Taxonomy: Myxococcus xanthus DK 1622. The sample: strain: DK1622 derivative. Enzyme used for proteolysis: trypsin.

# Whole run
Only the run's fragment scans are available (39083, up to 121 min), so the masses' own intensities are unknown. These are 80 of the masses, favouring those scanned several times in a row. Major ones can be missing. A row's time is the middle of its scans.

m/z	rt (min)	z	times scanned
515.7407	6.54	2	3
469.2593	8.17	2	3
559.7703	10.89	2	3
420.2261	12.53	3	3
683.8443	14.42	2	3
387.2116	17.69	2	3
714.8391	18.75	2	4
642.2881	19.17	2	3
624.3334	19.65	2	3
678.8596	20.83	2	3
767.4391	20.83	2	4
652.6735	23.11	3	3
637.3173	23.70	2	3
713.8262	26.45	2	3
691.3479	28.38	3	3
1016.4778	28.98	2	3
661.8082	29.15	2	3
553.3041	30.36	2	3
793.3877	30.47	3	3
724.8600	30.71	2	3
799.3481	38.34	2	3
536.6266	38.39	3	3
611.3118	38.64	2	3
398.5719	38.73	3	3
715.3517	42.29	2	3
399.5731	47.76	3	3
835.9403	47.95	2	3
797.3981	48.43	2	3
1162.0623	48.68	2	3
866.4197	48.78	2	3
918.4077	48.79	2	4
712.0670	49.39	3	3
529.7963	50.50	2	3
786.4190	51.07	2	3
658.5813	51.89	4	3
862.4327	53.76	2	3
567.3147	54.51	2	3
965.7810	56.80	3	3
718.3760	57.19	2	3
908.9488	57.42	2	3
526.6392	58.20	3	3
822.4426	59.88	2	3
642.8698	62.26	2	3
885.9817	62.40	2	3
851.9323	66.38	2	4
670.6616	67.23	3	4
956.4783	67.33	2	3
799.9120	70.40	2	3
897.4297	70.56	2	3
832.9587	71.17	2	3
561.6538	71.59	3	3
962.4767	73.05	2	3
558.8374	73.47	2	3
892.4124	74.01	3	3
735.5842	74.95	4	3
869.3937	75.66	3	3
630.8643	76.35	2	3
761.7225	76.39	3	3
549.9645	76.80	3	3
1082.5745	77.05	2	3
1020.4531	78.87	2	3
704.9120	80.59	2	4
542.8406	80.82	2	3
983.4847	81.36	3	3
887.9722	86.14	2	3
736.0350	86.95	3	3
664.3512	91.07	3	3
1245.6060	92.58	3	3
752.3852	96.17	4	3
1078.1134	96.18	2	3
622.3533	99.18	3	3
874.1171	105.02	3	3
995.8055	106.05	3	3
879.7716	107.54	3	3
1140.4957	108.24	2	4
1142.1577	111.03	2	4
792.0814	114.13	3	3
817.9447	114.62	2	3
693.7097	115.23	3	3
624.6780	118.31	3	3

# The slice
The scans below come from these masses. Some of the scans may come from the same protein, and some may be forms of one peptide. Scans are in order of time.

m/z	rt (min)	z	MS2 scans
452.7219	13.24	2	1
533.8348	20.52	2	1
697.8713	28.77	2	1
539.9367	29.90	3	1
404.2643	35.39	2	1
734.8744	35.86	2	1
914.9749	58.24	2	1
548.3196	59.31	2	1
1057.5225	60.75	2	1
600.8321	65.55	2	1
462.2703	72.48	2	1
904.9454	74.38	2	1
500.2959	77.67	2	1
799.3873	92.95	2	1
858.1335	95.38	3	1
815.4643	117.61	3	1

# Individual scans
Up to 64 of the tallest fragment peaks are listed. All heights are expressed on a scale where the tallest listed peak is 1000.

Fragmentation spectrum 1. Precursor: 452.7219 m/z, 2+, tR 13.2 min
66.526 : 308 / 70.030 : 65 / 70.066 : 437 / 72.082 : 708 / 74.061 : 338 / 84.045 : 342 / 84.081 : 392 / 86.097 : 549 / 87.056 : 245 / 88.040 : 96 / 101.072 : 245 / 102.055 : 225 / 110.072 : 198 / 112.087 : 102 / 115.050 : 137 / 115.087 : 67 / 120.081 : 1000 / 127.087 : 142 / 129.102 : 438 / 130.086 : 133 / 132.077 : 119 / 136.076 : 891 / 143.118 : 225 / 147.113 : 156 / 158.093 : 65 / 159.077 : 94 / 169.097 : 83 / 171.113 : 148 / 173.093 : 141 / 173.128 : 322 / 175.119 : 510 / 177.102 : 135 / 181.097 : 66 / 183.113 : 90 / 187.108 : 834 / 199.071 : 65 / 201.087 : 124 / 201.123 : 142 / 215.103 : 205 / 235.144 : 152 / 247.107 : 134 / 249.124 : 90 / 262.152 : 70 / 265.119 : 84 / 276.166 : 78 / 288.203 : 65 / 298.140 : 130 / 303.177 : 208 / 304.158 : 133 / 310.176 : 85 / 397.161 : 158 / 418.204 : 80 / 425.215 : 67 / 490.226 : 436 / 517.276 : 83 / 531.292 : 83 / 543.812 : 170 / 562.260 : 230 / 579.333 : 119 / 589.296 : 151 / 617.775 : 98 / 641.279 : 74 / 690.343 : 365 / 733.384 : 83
Possible peptides:
  DVTVGEER (prob. 0.99)
Protein: Polyketide synthase type I (MXAN_4526, Q1D3S9)
Ion assignments:
ion	m/z
imm. V	72.082
imm. T	74.061
imm. E-H2O	84.045
a1	88.040
imm. E	102.055
imm. R-NH3	112.087
y1-NH3	158.093
y1	175.119
a2	187.108
b2	215.103
b3-H2O	298.140
y2	304.158
y4	490.226
y5	589.296
y6	690.343

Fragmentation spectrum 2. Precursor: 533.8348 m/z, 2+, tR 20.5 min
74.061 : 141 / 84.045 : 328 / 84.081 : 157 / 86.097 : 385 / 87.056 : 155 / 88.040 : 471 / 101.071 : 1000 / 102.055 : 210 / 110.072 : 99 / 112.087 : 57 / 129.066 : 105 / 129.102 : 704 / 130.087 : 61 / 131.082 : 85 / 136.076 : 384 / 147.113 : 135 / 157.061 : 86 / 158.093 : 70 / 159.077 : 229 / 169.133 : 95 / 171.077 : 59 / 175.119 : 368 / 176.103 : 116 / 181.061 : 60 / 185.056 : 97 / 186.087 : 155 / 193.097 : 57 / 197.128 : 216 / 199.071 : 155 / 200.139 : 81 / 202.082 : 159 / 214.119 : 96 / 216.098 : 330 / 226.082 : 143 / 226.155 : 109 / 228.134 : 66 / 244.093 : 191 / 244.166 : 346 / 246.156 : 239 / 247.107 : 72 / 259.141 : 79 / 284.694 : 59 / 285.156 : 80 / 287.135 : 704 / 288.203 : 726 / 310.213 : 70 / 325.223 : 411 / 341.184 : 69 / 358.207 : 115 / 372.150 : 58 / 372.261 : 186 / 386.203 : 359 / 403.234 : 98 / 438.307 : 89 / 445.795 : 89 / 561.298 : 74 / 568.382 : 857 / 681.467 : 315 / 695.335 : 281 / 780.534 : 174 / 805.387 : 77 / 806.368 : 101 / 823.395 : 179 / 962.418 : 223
Possible peptides:
  TGQVIPVKPK (prob. 0.99)
Protein: Integration host factor (BHS09_28230, A0A4Y6DMJ6)
Ion assignments:
ion	m/z
a1	74.061
imm. Q-NH3	84.045
imm. K-NH3	84.081
imm. L/I	86.097
imm. Q	101.071
y1-H2O	129.102
y1-NH3	130.087
a2	131.082
y1	147.113
b2	159.077
y2-H2O	226.155
y2	244.166
a3	259.141
y5^2	284.694
int GQV	285.156
b3	287.135
int VIP	310.213
int PVK	325.223
a4	358.207
y3	372.261
b4	386.203
int IPVK	438.307
y5	568.382
y6	681.467
y7	780.534

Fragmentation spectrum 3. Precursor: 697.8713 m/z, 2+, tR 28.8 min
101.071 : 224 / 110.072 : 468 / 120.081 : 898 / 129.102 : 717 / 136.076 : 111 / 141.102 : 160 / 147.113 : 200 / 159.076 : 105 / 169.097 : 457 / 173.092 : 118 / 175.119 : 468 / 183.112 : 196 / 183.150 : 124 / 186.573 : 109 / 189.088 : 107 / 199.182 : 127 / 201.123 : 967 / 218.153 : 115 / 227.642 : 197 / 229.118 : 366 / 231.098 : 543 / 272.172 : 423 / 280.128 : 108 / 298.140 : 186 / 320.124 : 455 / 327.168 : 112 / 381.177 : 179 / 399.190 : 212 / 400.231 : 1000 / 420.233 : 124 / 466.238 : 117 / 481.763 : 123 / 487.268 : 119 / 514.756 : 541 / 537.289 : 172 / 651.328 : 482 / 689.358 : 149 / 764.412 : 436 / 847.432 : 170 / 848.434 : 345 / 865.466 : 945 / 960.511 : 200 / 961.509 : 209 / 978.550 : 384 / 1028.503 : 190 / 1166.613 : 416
Possible peptides:
  EVSTLTLNHPGAR (prob. 0.99)
Protein: Polyketide synthase type I (MXAN_4526, Q1D3S9)
Ion assignments:
ion	m/z
imm. H	110.072
y1	175.119
int ST	189.088
a2	201.123
b2	229.118
b3-H2O	298.140
b4-H2O	399.190
y4	400.231
int TLNH	466.238
y5	537.289
y6	651.328
parent-NH3^2	689.358
y7	764.412
y8-NH3	848.434
y8	865.466
y9-NH3	961.509
y9	978.550
y11	1166.613

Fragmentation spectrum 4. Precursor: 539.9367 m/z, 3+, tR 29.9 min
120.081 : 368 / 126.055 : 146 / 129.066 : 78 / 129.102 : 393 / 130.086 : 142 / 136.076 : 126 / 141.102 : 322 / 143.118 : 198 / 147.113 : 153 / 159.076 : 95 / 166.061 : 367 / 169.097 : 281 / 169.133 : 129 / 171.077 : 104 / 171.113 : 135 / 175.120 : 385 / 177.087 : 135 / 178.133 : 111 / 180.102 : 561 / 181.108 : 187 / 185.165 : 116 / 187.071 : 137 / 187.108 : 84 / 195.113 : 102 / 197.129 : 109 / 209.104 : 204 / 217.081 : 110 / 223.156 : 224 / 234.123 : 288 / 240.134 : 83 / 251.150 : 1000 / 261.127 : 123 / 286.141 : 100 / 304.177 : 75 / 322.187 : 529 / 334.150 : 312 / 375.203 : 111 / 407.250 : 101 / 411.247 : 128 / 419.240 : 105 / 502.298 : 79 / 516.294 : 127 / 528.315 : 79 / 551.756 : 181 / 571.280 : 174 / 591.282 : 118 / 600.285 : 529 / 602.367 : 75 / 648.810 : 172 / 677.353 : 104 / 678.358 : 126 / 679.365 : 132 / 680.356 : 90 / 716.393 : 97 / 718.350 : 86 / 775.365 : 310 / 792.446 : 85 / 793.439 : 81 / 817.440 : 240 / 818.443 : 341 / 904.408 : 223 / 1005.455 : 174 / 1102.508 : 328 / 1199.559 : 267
Possible peptides:
  LHAPPPTEGFC[+57.0215]HVR (prob. 0.99)
Protein: Polyketide synthase type I (MXAN_4526, Q1D3S9)
Ion assignments:
ion	m/z
imm. F	120.081
int AP-CO	141.102
int EG-CO	159.076
int AP	169.097
y1	175.120
int HA-CO	181.108
int EG	187.071
int PP	195.113
int HA	209.104
a2	223.156
b2	251.150
y4^2	286.141
b3-H2O	304.177
b3	322.187
y3	411.247
b4	419.240
b5	516.294
y9^2	551.756
y4	571.280
y10-H2O^2	591.282
y10^2	600.285
y11^2	648.810
y5	718.350
y6	775.365
y7	904.408
y8	1005.455
y9	1102.508
y10	1199.559

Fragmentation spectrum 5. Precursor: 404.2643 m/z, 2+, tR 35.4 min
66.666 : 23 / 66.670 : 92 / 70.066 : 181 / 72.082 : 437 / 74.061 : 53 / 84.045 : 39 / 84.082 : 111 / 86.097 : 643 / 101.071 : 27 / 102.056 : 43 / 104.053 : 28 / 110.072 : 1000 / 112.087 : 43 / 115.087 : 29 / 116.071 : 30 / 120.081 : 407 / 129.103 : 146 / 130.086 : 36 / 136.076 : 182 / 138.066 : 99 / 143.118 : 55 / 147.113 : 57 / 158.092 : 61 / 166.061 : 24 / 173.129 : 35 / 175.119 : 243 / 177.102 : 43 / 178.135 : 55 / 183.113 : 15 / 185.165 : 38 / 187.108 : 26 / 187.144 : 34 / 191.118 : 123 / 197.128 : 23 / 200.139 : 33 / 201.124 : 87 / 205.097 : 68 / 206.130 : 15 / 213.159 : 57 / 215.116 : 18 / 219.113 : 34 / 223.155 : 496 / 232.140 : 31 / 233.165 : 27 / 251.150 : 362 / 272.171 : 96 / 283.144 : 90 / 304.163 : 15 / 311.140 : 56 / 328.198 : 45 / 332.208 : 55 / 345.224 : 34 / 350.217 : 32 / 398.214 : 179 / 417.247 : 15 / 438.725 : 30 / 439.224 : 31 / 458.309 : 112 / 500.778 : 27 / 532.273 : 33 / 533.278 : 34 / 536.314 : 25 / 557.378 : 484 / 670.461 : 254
Possible peptides:
  HLVLLGR (prob. 0.99)
Protein: Polyketide synthase type I (MXAN_4526, Q1D3S9)
Ion assignments:
ion	m/z
imm. V	72.082
imm. L/I	86.097
imm. H	110.072
imm. R-NH3	112.087
y1-NH3	158.092
y1	175.119
int LV-CO	185.165
int LV	213.159
y2-NH3	215.116
a2	223.155
y2	232.140
b2	251.150
y3-NH3	328.198
b3-H2O	332.208
y3	345.224
b3	350.217
y4	458.309
y5	557.378
y6	670.461

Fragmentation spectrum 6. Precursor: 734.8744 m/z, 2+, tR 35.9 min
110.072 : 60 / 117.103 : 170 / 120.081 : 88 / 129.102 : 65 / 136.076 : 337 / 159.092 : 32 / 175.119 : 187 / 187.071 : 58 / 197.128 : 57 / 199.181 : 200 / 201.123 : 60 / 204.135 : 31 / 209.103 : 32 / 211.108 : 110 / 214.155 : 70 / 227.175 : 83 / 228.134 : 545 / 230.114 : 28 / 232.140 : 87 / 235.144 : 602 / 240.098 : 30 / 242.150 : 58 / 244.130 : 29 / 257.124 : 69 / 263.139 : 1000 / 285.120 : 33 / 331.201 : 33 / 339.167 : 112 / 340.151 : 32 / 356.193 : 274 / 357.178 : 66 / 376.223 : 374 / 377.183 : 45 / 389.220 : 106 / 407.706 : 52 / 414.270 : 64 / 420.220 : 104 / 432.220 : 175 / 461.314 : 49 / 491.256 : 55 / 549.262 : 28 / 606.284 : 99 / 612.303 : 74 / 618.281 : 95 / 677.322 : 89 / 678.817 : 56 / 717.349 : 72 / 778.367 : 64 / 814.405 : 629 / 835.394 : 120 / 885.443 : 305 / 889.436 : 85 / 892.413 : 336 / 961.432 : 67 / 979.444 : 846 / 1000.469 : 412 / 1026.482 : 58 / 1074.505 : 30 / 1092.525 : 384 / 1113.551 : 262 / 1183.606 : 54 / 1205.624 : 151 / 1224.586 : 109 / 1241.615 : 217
Possible peptides:
  VQQLDAPVADAEGR (prob. 0.99)
Protein: Polyketide synthase type I (MXAN_4526, Q1D3S9)
Ion assignments:
ion	m/z
y1	175.119
b2-NH3	211.108
b2	228.134
y2	232.140
b3-NH3	339.167
b3	356.193
int QLD	357.178
y8^2	407.706
y4	432.220
y12-H2O^2	612.303
y6	618.281
y7	717.349
y8	814.405
y9	885.443
y10	1000.469
y11	1113.551
y12-NH3	1224.586
y12	1241.615

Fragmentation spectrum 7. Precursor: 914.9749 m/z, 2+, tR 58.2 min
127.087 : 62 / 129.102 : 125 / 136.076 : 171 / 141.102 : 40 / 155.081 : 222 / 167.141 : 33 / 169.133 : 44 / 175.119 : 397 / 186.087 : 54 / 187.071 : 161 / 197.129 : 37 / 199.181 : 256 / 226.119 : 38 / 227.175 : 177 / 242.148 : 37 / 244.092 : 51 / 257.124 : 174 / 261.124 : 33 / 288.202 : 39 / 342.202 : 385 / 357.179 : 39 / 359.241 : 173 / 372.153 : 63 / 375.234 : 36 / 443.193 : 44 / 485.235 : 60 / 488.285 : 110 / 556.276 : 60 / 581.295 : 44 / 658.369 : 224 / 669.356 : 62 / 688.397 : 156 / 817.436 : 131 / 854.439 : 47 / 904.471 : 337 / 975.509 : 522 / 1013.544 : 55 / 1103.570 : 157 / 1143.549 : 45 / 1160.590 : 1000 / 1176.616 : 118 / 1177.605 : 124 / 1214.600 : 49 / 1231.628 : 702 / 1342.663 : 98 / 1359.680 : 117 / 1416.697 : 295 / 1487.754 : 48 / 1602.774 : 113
Possible peptides:
  LLDAGQAGQASESLEAIR (prob. 0.99)
Protein: Polyketide synthase type I (MXAN_4526, Q1D3S9)
Ion assignments:
ion	m/z
y1	175.119
int GQ	186.087
int DA	187.071
a2	199.181
b2	227.175
int DAG	244.092
int AGQ	257.124
y2	288.202
b3	342.202
int LDAG	357.179
y3	359.241
int DAGQ	372.153
y4	488.285
b6-NH3	581.295
b7	669.356
y6	688.397
y7	817.436
b9	854.439
y8	904.471
y9	975.509
y10	1103.570
y11-NH3	1143.549
y11	1160.590
y12-NH3	1214.600
y12	1231.628
y13-NH3	1342.663
y13	1359.680
y14	1416.697
y15	1487.754
y16	1602.774

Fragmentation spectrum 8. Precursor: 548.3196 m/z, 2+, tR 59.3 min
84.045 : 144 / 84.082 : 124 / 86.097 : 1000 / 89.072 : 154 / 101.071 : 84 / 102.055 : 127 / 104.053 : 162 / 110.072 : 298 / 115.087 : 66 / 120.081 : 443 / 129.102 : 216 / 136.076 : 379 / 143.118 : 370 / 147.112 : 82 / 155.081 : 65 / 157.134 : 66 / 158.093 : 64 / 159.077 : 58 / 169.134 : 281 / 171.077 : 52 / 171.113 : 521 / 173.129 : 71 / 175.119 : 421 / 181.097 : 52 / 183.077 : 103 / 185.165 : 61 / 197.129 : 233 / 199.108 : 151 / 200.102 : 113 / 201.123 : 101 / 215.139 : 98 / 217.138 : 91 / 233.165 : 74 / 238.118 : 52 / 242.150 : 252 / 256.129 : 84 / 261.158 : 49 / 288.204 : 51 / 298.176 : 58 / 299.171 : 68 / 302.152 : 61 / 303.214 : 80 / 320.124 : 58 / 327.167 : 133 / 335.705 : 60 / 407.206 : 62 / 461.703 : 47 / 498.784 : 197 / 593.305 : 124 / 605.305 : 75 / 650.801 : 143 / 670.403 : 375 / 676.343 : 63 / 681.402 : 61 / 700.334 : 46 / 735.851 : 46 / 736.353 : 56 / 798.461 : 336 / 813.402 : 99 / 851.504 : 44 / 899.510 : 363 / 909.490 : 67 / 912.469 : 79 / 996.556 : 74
Possible peptides:
  VPTGAPVWLR (prob. 0.99)
Protein: Sugar ABC transporter, ATP-binding protein (MXAN_7225, Q1CW85)
Ion assignments:
ion	m/z
imm. L/I	86.097
y1-NH3	158.093
a2	169.134
y1	175.119
b2	197.129
int PTG-H2O	238.118
int PTG	256.129
y2	288.204
b3	298.176
int PTGA	327.167
y5^2	335.705
y9^2	498.784
y5	670.403
y7	798.461
y8	899.510
y9	996.556

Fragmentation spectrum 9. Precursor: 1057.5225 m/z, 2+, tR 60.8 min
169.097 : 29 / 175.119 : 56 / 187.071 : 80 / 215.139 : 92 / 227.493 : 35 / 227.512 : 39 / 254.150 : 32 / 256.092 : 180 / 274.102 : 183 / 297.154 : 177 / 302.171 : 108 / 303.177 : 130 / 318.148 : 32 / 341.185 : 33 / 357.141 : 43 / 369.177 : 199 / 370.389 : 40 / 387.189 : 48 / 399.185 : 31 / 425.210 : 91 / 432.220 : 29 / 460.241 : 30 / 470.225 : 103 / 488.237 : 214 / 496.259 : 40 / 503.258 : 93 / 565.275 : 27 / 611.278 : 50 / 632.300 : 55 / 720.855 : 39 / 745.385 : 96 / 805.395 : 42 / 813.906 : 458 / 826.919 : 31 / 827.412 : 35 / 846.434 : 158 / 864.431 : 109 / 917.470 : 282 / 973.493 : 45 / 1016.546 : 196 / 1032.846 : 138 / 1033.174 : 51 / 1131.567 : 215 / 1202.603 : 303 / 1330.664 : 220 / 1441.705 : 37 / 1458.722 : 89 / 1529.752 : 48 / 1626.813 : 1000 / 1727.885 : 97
Possible peptides:
  DASLTPAQQADVATLEAEGAR (prob. 0.99)
Protein: Polyketide synthase type I (MXAN_4526, Q1D3S9)
Ion assignments:
ion	m/z
int PA	169.097
y1	175.119
b2	187.071
int LT	215.139
b3-H2O	256.092
b3	274.102
int PAQ	297.154
int SLT	302.171
y3	303.177
b4-H2O	369.177
b4	387.189
y4	432.220
a5	460.241
b5-H2O	470.225
b5	488.237
y5	503.258
int PAQQAD	611.278
y6	632.300
y14-H2O^2	720.855
y7	745.385
y16-NH3^2	805.395
y16^2	813.906
y8	846.434
y17^2	864.431
y9	917.470
y10	1016.546
y11	1131.567
y12	1202.603
y13	1330.664
y14-NH3	1441.705
y14	1458.722
y15	1529.752
y16	1626.813

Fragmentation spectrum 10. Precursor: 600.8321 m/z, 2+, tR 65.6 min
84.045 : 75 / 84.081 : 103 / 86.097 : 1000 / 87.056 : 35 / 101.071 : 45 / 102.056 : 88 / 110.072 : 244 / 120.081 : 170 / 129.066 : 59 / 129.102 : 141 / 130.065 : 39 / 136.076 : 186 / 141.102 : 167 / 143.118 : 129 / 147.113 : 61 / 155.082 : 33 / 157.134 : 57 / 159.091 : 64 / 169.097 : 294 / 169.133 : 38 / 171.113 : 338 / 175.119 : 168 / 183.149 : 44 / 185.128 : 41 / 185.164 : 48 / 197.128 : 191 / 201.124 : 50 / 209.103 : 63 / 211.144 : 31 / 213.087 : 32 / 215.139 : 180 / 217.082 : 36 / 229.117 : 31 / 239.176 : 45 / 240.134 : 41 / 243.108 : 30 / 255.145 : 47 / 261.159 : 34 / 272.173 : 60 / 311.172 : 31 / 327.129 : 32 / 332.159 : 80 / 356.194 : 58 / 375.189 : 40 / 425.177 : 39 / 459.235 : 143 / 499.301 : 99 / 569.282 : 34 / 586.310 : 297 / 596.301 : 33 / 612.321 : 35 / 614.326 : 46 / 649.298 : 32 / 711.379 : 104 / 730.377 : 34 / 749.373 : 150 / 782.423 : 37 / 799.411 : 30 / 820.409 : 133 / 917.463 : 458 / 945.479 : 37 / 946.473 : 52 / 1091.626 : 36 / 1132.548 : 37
Possible peptides:
  VALPAYPWQR (prob. 0.99)
Protein: Polyketide synthase type I (MXAN_4526, Q1D3S9)
Ion assignments:
ion	m/z
imm. Q-NH3	84.045
imm. L/I	86.097
imm. Q	101.071
imm. Y	136.076
int PA-CO	141.102
a2	143.118
int AL-CO	157.134
imm. W	159.091
int PA	169.097
b2	171.113
y1	175.119
int LP-CO	183.149
int AL	185.128
int LP	211.144
int PAY	332.159
y5^2	375.189
y7^2	459.235
y4-NH3	569.282
y4	586.310
y5	749.373
y6	820.409
y7	917.463
Likely also present: EISEAHWFSPDNLPR [z=3] - y2 272.173, y4 499.301, y5 614.326, y6 711.379, y8 945.479

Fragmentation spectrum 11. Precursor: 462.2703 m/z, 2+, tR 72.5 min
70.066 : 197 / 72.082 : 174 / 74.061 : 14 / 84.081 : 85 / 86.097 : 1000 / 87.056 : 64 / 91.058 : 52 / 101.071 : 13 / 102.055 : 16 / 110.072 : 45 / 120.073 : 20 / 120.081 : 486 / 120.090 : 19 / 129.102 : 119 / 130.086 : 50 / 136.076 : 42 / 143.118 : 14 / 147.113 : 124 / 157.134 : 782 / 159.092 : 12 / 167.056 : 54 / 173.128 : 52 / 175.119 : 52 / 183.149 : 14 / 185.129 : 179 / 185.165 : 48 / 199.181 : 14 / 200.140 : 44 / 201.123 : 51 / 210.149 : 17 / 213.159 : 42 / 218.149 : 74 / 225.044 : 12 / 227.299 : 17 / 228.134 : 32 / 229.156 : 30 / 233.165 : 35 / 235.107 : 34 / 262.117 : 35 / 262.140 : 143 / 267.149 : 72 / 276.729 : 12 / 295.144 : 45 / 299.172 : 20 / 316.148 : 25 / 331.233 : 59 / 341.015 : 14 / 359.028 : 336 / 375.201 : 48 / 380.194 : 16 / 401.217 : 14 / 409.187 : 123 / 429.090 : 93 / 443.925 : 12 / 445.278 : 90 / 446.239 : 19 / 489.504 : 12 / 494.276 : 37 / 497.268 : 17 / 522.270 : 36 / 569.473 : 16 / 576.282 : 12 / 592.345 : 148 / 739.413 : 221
Possible peptides:
  ALFFNLAK (prob. 0.99)
Protein: FliP/MopC/SpaP family protein (MXAN_2447, Q1D9K6)
Ion assignments:
ion	m/z
imm. K-NH3	84.081
imm. L/I	86.097
imm. N	87.056
imm. F	120.081
y1-H2O	129.102
y1-NH3	130.086
y1	147.113
a2	157.134
b2	185.129
y2-H2O	200.140
y2-NH3	201.123
y2	218.149
int NL	228.134
int FN	262.117
int FF-CO	267.149
int FF	295.144
int NLA	299.172
y3	331.233
int FNL	375.201
int FFN	409.187
y4	445.278
int FNLA	446.239
int LFFN	522.270
b5-NH3	576.282
y5	592.345
y6	739.413

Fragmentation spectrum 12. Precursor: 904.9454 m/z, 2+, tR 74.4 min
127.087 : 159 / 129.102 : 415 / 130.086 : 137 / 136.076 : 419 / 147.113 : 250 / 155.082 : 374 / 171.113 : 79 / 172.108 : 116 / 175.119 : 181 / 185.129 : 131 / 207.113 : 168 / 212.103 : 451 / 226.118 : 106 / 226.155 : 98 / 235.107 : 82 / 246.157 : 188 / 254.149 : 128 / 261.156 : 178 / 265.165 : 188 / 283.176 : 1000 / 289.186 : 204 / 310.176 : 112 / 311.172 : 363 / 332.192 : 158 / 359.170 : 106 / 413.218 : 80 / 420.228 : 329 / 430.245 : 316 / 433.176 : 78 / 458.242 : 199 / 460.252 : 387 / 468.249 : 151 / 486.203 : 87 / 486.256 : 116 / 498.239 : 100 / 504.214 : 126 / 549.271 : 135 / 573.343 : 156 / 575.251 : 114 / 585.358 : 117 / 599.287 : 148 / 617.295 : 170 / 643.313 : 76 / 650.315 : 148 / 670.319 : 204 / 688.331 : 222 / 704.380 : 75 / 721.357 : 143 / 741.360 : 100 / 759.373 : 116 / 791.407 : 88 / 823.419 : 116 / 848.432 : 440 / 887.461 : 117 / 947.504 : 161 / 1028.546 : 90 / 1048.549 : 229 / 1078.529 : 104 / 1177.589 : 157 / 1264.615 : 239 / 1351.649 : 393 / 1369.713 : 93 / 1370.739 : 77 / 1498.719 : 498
Possible peptides:
  GPGVFSSETVGSMLGAANK (prob. 0.99)
Protein: FliP/MopC/SpaP family protein (MXAN_2447, Q1D9K6)
Ion assignments:
ion	m/z
a2	127.087
y1-H2O	129.102
y1-NH3	130.086
y1	147.113
b2	155.082
int LG	171.113
int FS-CO	207.113
b3	212.103
int FS	235.107
int PGV	254.149
y2	261.156
a4	283.176
b4	311.172
y3	332.192
a5	430.245
b5	458.242
y5	460.252
y6	573.343
y7	704.380
y15-NH3^2	741.360
y8	791.407
y9	848.432
y10	947.504
y11	1048.549
y12	1177.589
y13	1264.615
y14	1351.649
y15	1498.719

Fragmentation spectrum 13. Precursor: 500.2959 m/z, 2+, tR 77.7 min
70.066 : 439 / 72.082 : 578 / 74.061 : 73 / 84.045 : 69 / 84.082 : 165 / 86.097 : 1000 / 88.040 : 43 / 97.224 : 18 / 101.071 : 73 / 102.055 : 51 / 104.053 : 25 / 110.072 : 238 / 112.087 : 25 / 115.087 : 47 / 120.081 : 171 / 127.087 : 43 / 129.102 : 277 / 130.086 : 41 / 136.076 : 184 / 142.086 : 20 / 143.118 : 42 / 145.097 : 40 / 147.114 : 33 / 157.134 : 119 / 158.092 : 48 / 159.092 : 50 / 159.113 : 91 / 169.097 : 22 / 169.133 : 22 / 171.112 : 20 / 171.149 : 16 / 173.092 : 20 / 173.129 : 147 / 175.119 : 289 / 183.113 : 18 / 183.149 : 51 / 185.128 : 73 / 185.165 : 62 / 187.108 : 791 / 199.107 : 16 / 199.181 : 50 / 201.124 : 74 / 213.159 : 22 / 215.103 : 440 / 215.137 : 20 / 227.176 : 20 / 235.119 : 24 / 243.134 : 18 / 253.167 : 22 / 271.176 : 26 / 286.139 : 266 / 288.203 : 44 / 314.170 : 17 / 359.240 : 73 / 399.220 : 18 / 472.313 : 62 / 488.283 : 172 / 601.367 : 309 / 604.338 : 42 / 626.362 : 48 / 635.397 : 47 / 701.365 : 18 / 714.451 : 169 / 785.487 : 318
Possible peptides:
  DVALLEALR (prob. 0.99)
Protein: Polyketide synthase type I (MXAN_4526, Q1D3S9)
Ion assignments:
ion	m/z
imm. V	72.082
imm. E-H2O	84.045
imm. L/I	86.097
a1	88.040
imm. E	102.055
imm. R-NH3	112.087
int VA-CO	143.118
int AL-CO	157.134
y1-NH3	158.092
int VA	171.112
y1	175.119
int AL	185.128
a2	187.108
int LL-CO	199.181
b2	215.103
int LE-CO	215.137
int LL	227.176
int LE	243.134
y2-NH3	271.176
b3	286.139
y2	288.203
int LEA	314.170
y3	359.240
b4	399.220
y4	488.283
y5	601.367
y6	714.451
y7	785.487

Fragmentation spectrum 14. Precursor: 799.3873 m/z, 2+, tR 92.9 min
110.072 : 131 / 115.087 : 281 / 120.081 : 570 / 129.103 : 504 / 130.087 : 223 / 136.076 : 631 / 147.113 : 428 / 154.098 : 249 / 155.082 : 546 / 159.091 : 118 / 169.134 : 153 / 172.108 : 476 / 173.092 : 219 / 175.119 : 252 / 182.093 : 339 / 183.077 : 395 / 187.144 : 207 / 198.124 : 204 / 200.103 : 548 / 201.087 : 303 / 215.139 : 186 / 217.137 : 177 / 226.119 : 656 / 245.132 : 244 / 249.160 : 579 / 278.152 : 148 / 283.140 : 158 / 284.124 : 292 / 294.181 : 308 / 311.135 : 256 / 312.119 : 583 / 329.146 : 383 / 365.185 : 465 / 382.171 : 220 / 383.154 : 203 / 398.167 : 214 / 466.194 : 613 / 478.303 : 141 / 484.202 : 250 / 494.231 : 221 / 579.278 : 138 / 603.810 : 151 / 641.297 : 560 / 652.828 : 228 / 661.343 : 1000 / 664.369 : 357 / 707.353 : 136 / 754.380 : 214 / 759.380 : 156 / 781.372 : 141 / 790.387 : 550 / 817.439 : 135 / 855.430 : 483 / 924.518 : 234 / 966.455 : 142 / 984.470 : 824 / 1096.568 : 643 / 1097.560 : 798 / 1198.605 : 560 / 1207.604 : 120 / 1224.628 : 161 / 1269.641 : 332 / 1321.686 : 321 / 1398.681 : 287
Possible peptides:
  QAEATIETIFESMK (prob. 0.90)
Protein: Integration host factor (BHS09_28230, A0A4Y6DMJ6)
Ion assignments:
ion	m/z
imm. F	120.081
y1-H2O	129.103
y1-NH3	130.087
y1	147.113
int AT-H2O	155.082
a2	172.108
int AT	173.092
b2-H2O	182.093
b2-NH3	183.077
int TI-CO	187.144
b2	200.103
int AE	201.087
int TI	215.139
y2	278.152
b3-H2O	311.135
b3-NH3	312.119
b3	329.146
y3	365.185
b4-H2O	382.171
b4-NH3	383.154
b5-NH3	484.202
y4	494.231
y5	641.297
y6	754.380
parent-H2O^2	790.387
y7	855.430
y8-H2O	966.455
y8	984.470
y9	1097.560
y10	1198.605
y11	1269.641
y12	1398.681

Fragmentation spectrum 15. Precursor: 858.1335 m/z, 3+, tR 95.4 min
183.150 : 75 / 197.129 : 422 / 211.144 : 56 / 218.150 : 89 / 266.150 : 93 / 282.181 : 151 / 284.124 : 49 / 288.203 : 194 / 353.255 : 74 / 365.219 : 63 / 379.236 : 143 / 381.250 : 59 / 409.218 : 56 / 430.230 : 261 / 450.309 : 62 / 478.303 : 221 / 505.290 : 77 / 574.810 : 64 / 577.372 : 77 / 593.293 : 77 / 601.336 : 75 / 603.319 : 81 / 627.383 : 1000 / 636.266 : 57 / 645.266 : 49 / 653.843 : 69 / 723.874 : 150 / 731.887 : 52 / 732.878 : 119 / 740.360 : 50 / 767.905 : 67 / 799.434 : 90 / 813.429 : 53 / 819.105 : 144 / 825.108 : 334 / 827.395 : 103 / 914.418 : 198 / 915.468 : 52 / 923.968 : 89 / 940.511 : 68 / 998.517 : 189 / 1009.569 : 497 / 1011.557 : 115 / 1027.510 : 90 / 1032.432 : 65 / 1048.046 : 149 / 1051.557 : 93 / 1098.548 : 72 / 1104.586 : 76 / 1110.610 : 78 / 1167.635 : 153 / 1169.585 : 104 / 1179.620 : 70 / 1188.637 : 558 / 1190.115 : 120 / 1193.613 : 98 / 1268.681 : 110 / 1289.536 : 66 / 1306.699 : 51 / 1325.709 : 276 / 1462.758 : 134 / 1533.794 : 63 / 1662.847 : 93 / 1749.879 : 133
Possible peptides:
  VPPALVGYIEAHGTGTPLGDPIELR (prob. 0.99)
Protein: Polyketide synthase type I (MXAN_4526, Q1D3S9)
Ion assignments:
ion	m/z
int PL-CO	183.150
b2	197.129
int PL	211.144
int PPA	266.150
int PAL	282.181
y2	288.203
b4	365.219
int PPAL	379.236
int PALV	381.250
a5	450.309
b5	478.303
y9^2	505.290
b6	577.372
int PALVGY	601.336
y5	627.383
b15^2	731.887
y7	799.434
y24^3	825.108
y19^2	998.517
y9	1009.569
y20^2	1048.046
y21^2	1104.586
b11	1110.610
y11	1167.635
y23-H2O^2	1179.620
y23^2	1188.637
y12	1268.681
y13	1325.709
b15	1462.758
y15	1533.794
y16	1662.847
Likely also present: YDAHPMSMVSSTVAALSSFYPDAK [z=3] - y2 218.150, y4 430.230, y5 593.293, y6 740.360, y7 827.395, y9 1027.510, b9 1032.432, y10 1098.548, y11 1169.585

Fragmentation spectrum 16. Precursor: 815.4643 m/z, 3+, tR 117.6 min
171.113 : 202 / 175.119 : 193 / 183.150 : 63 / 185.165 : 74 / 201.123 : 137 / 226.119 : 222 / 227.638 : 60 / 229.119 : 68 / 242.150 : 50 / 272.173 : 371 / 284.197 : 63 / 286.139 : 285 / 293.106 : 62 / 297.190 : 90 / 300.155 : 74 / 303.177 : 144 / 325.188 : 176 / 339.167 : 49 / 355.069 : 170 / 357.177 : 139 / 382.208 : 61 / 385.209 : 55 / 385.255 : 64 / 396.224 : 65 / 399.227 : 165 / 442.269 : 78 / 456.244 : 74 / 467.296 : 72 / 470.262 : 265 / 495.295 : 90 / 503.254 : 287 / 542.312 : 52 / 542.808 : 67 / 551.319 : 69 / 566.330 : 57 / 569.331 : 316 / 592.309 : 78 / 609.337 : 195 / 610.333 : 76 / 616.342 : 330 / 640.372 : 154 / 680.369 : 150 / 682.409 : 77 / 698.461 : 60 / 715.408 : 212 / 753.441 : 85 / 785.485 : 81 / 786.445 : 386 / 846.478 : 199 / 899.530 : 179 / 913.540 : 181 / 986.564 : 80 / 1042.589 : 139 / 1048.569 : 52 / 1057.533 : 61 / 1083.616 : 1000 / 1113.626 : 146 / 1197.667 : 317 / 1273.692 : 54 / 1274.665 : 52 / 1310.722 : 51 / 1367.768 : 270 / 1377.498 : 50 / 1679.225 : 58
Possible peptides:
  GLDLAVIAPGAVGLNPSLAVLAEGAR (prob. 0.99)
Protein: Polyketide synthase type I (MXAN_4526, Q1D3S9)
Ion assignments:
ion	m/z
b2	171.113
y1	175.119
int SL	201.123
int APG	226.119
int LD	229.119
int LAV	284.197
b3	286.139
int DLA	300.155
y3	303.177
int LNP	325.188
int GLNP	382.208
y8-NH3^2	385.209
b4	399.227
a5	442.269
b5	470.262
int PGAVGL	495.295
y5	503.254
y11^2	542.312
b6-H2O	551.319
b6	569.331
y6	616.342
b7	682.409
y7	715.408
y8	786.445
y18^2	846.478
y9	899.530
y10	986.564
y11	1083.616
y12	1197.667
y14	1367.768

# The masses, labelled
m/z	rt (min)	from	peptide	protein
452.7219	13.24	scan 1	DVTVGEER	Polyketide synthase type I (Q1D3S9)
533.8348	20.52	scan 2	TGQVIPVKPK	Integration host factor (A0A4Y6DMJ6)
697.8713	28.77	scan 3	EVSTLTLNHPGAR	Polyketide synthase type I (Q1D3S9)
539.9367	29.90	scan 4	LHAPPPTEGFC[+57.0215]HVR	Polyketide synthase type I (Q1D3S9)
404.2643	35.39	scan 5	HLVLLGR	Polyketide synthase type I (Q1D3S9)
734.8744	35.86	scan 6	VQQLDAPVADAEGR	Polyketide synthase type I (Q1D3S9)
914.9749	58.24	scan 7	LLDAGQAGQASESLEAIR	Polyketide synthase type I (Q1D3S9)
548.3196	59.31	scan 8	VPTGAPVWLR	Sugar ABC transporter, ATP-binding protein (Q1CW85)
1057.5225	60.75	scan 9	DASLTPAQQADVATLEAEGAR	Polyketide synthase type I (Q1D3S9)
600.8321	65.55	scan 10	VALPAYPWQR	Polyketide synthase type I (Q1D3S9)
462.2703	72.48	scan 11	ALFFNLAK	FliP/MopC/SpaP family protein (Q1D9K6)
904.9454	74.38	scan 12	GPGVFSSETVGSMLGAANK	FliP/MopC/SpaP family protein (Q1D9K6)
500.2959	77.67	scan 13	DVALLEALR	Polyketide synthase type I (Q1D3S9)
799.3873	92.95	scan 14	QAEATIETIFESMK	Integration host factor (A0A4Y6DMJ6)
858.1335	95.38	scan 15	VPPALVGYIEAHGTGTPLGDPIELR	Polyketide synthase type I (Q1D3S9)
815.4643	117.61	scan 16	GLDLAVIAPGAVGLNPSLAVLAEGAR	Polyketide synthase type I (Q1D3S9)

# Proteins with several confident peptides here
- Scans 1, 3, 4, 5, 6, 7, 9, 10, 13, 15 and 16: 11 peptides of Polyketide synthase type I (MXAN_4526, Q1D3S9). These scans cover residues 333-357, 900-909, 1054-1071, 1168-1181, 1215-1228, 1529-1536, 1658-1683, 1741-1753, 1794-1821 and 2029-2037 of its 2146 residues.
- Scans 2 and 14: 2 peptides of Integration host factor (BHS09_28230, A0A4Y6DMJ6). These scans cover residues 20-33 and 65-74 of its 117 residues.
- Scans 11 and 12: 2 peptides of FliP/MopC/SpaP family protein (MXAN_2447, Q1D9K6). These scans cover residues 94-112 and 131-138 of its 231 residues.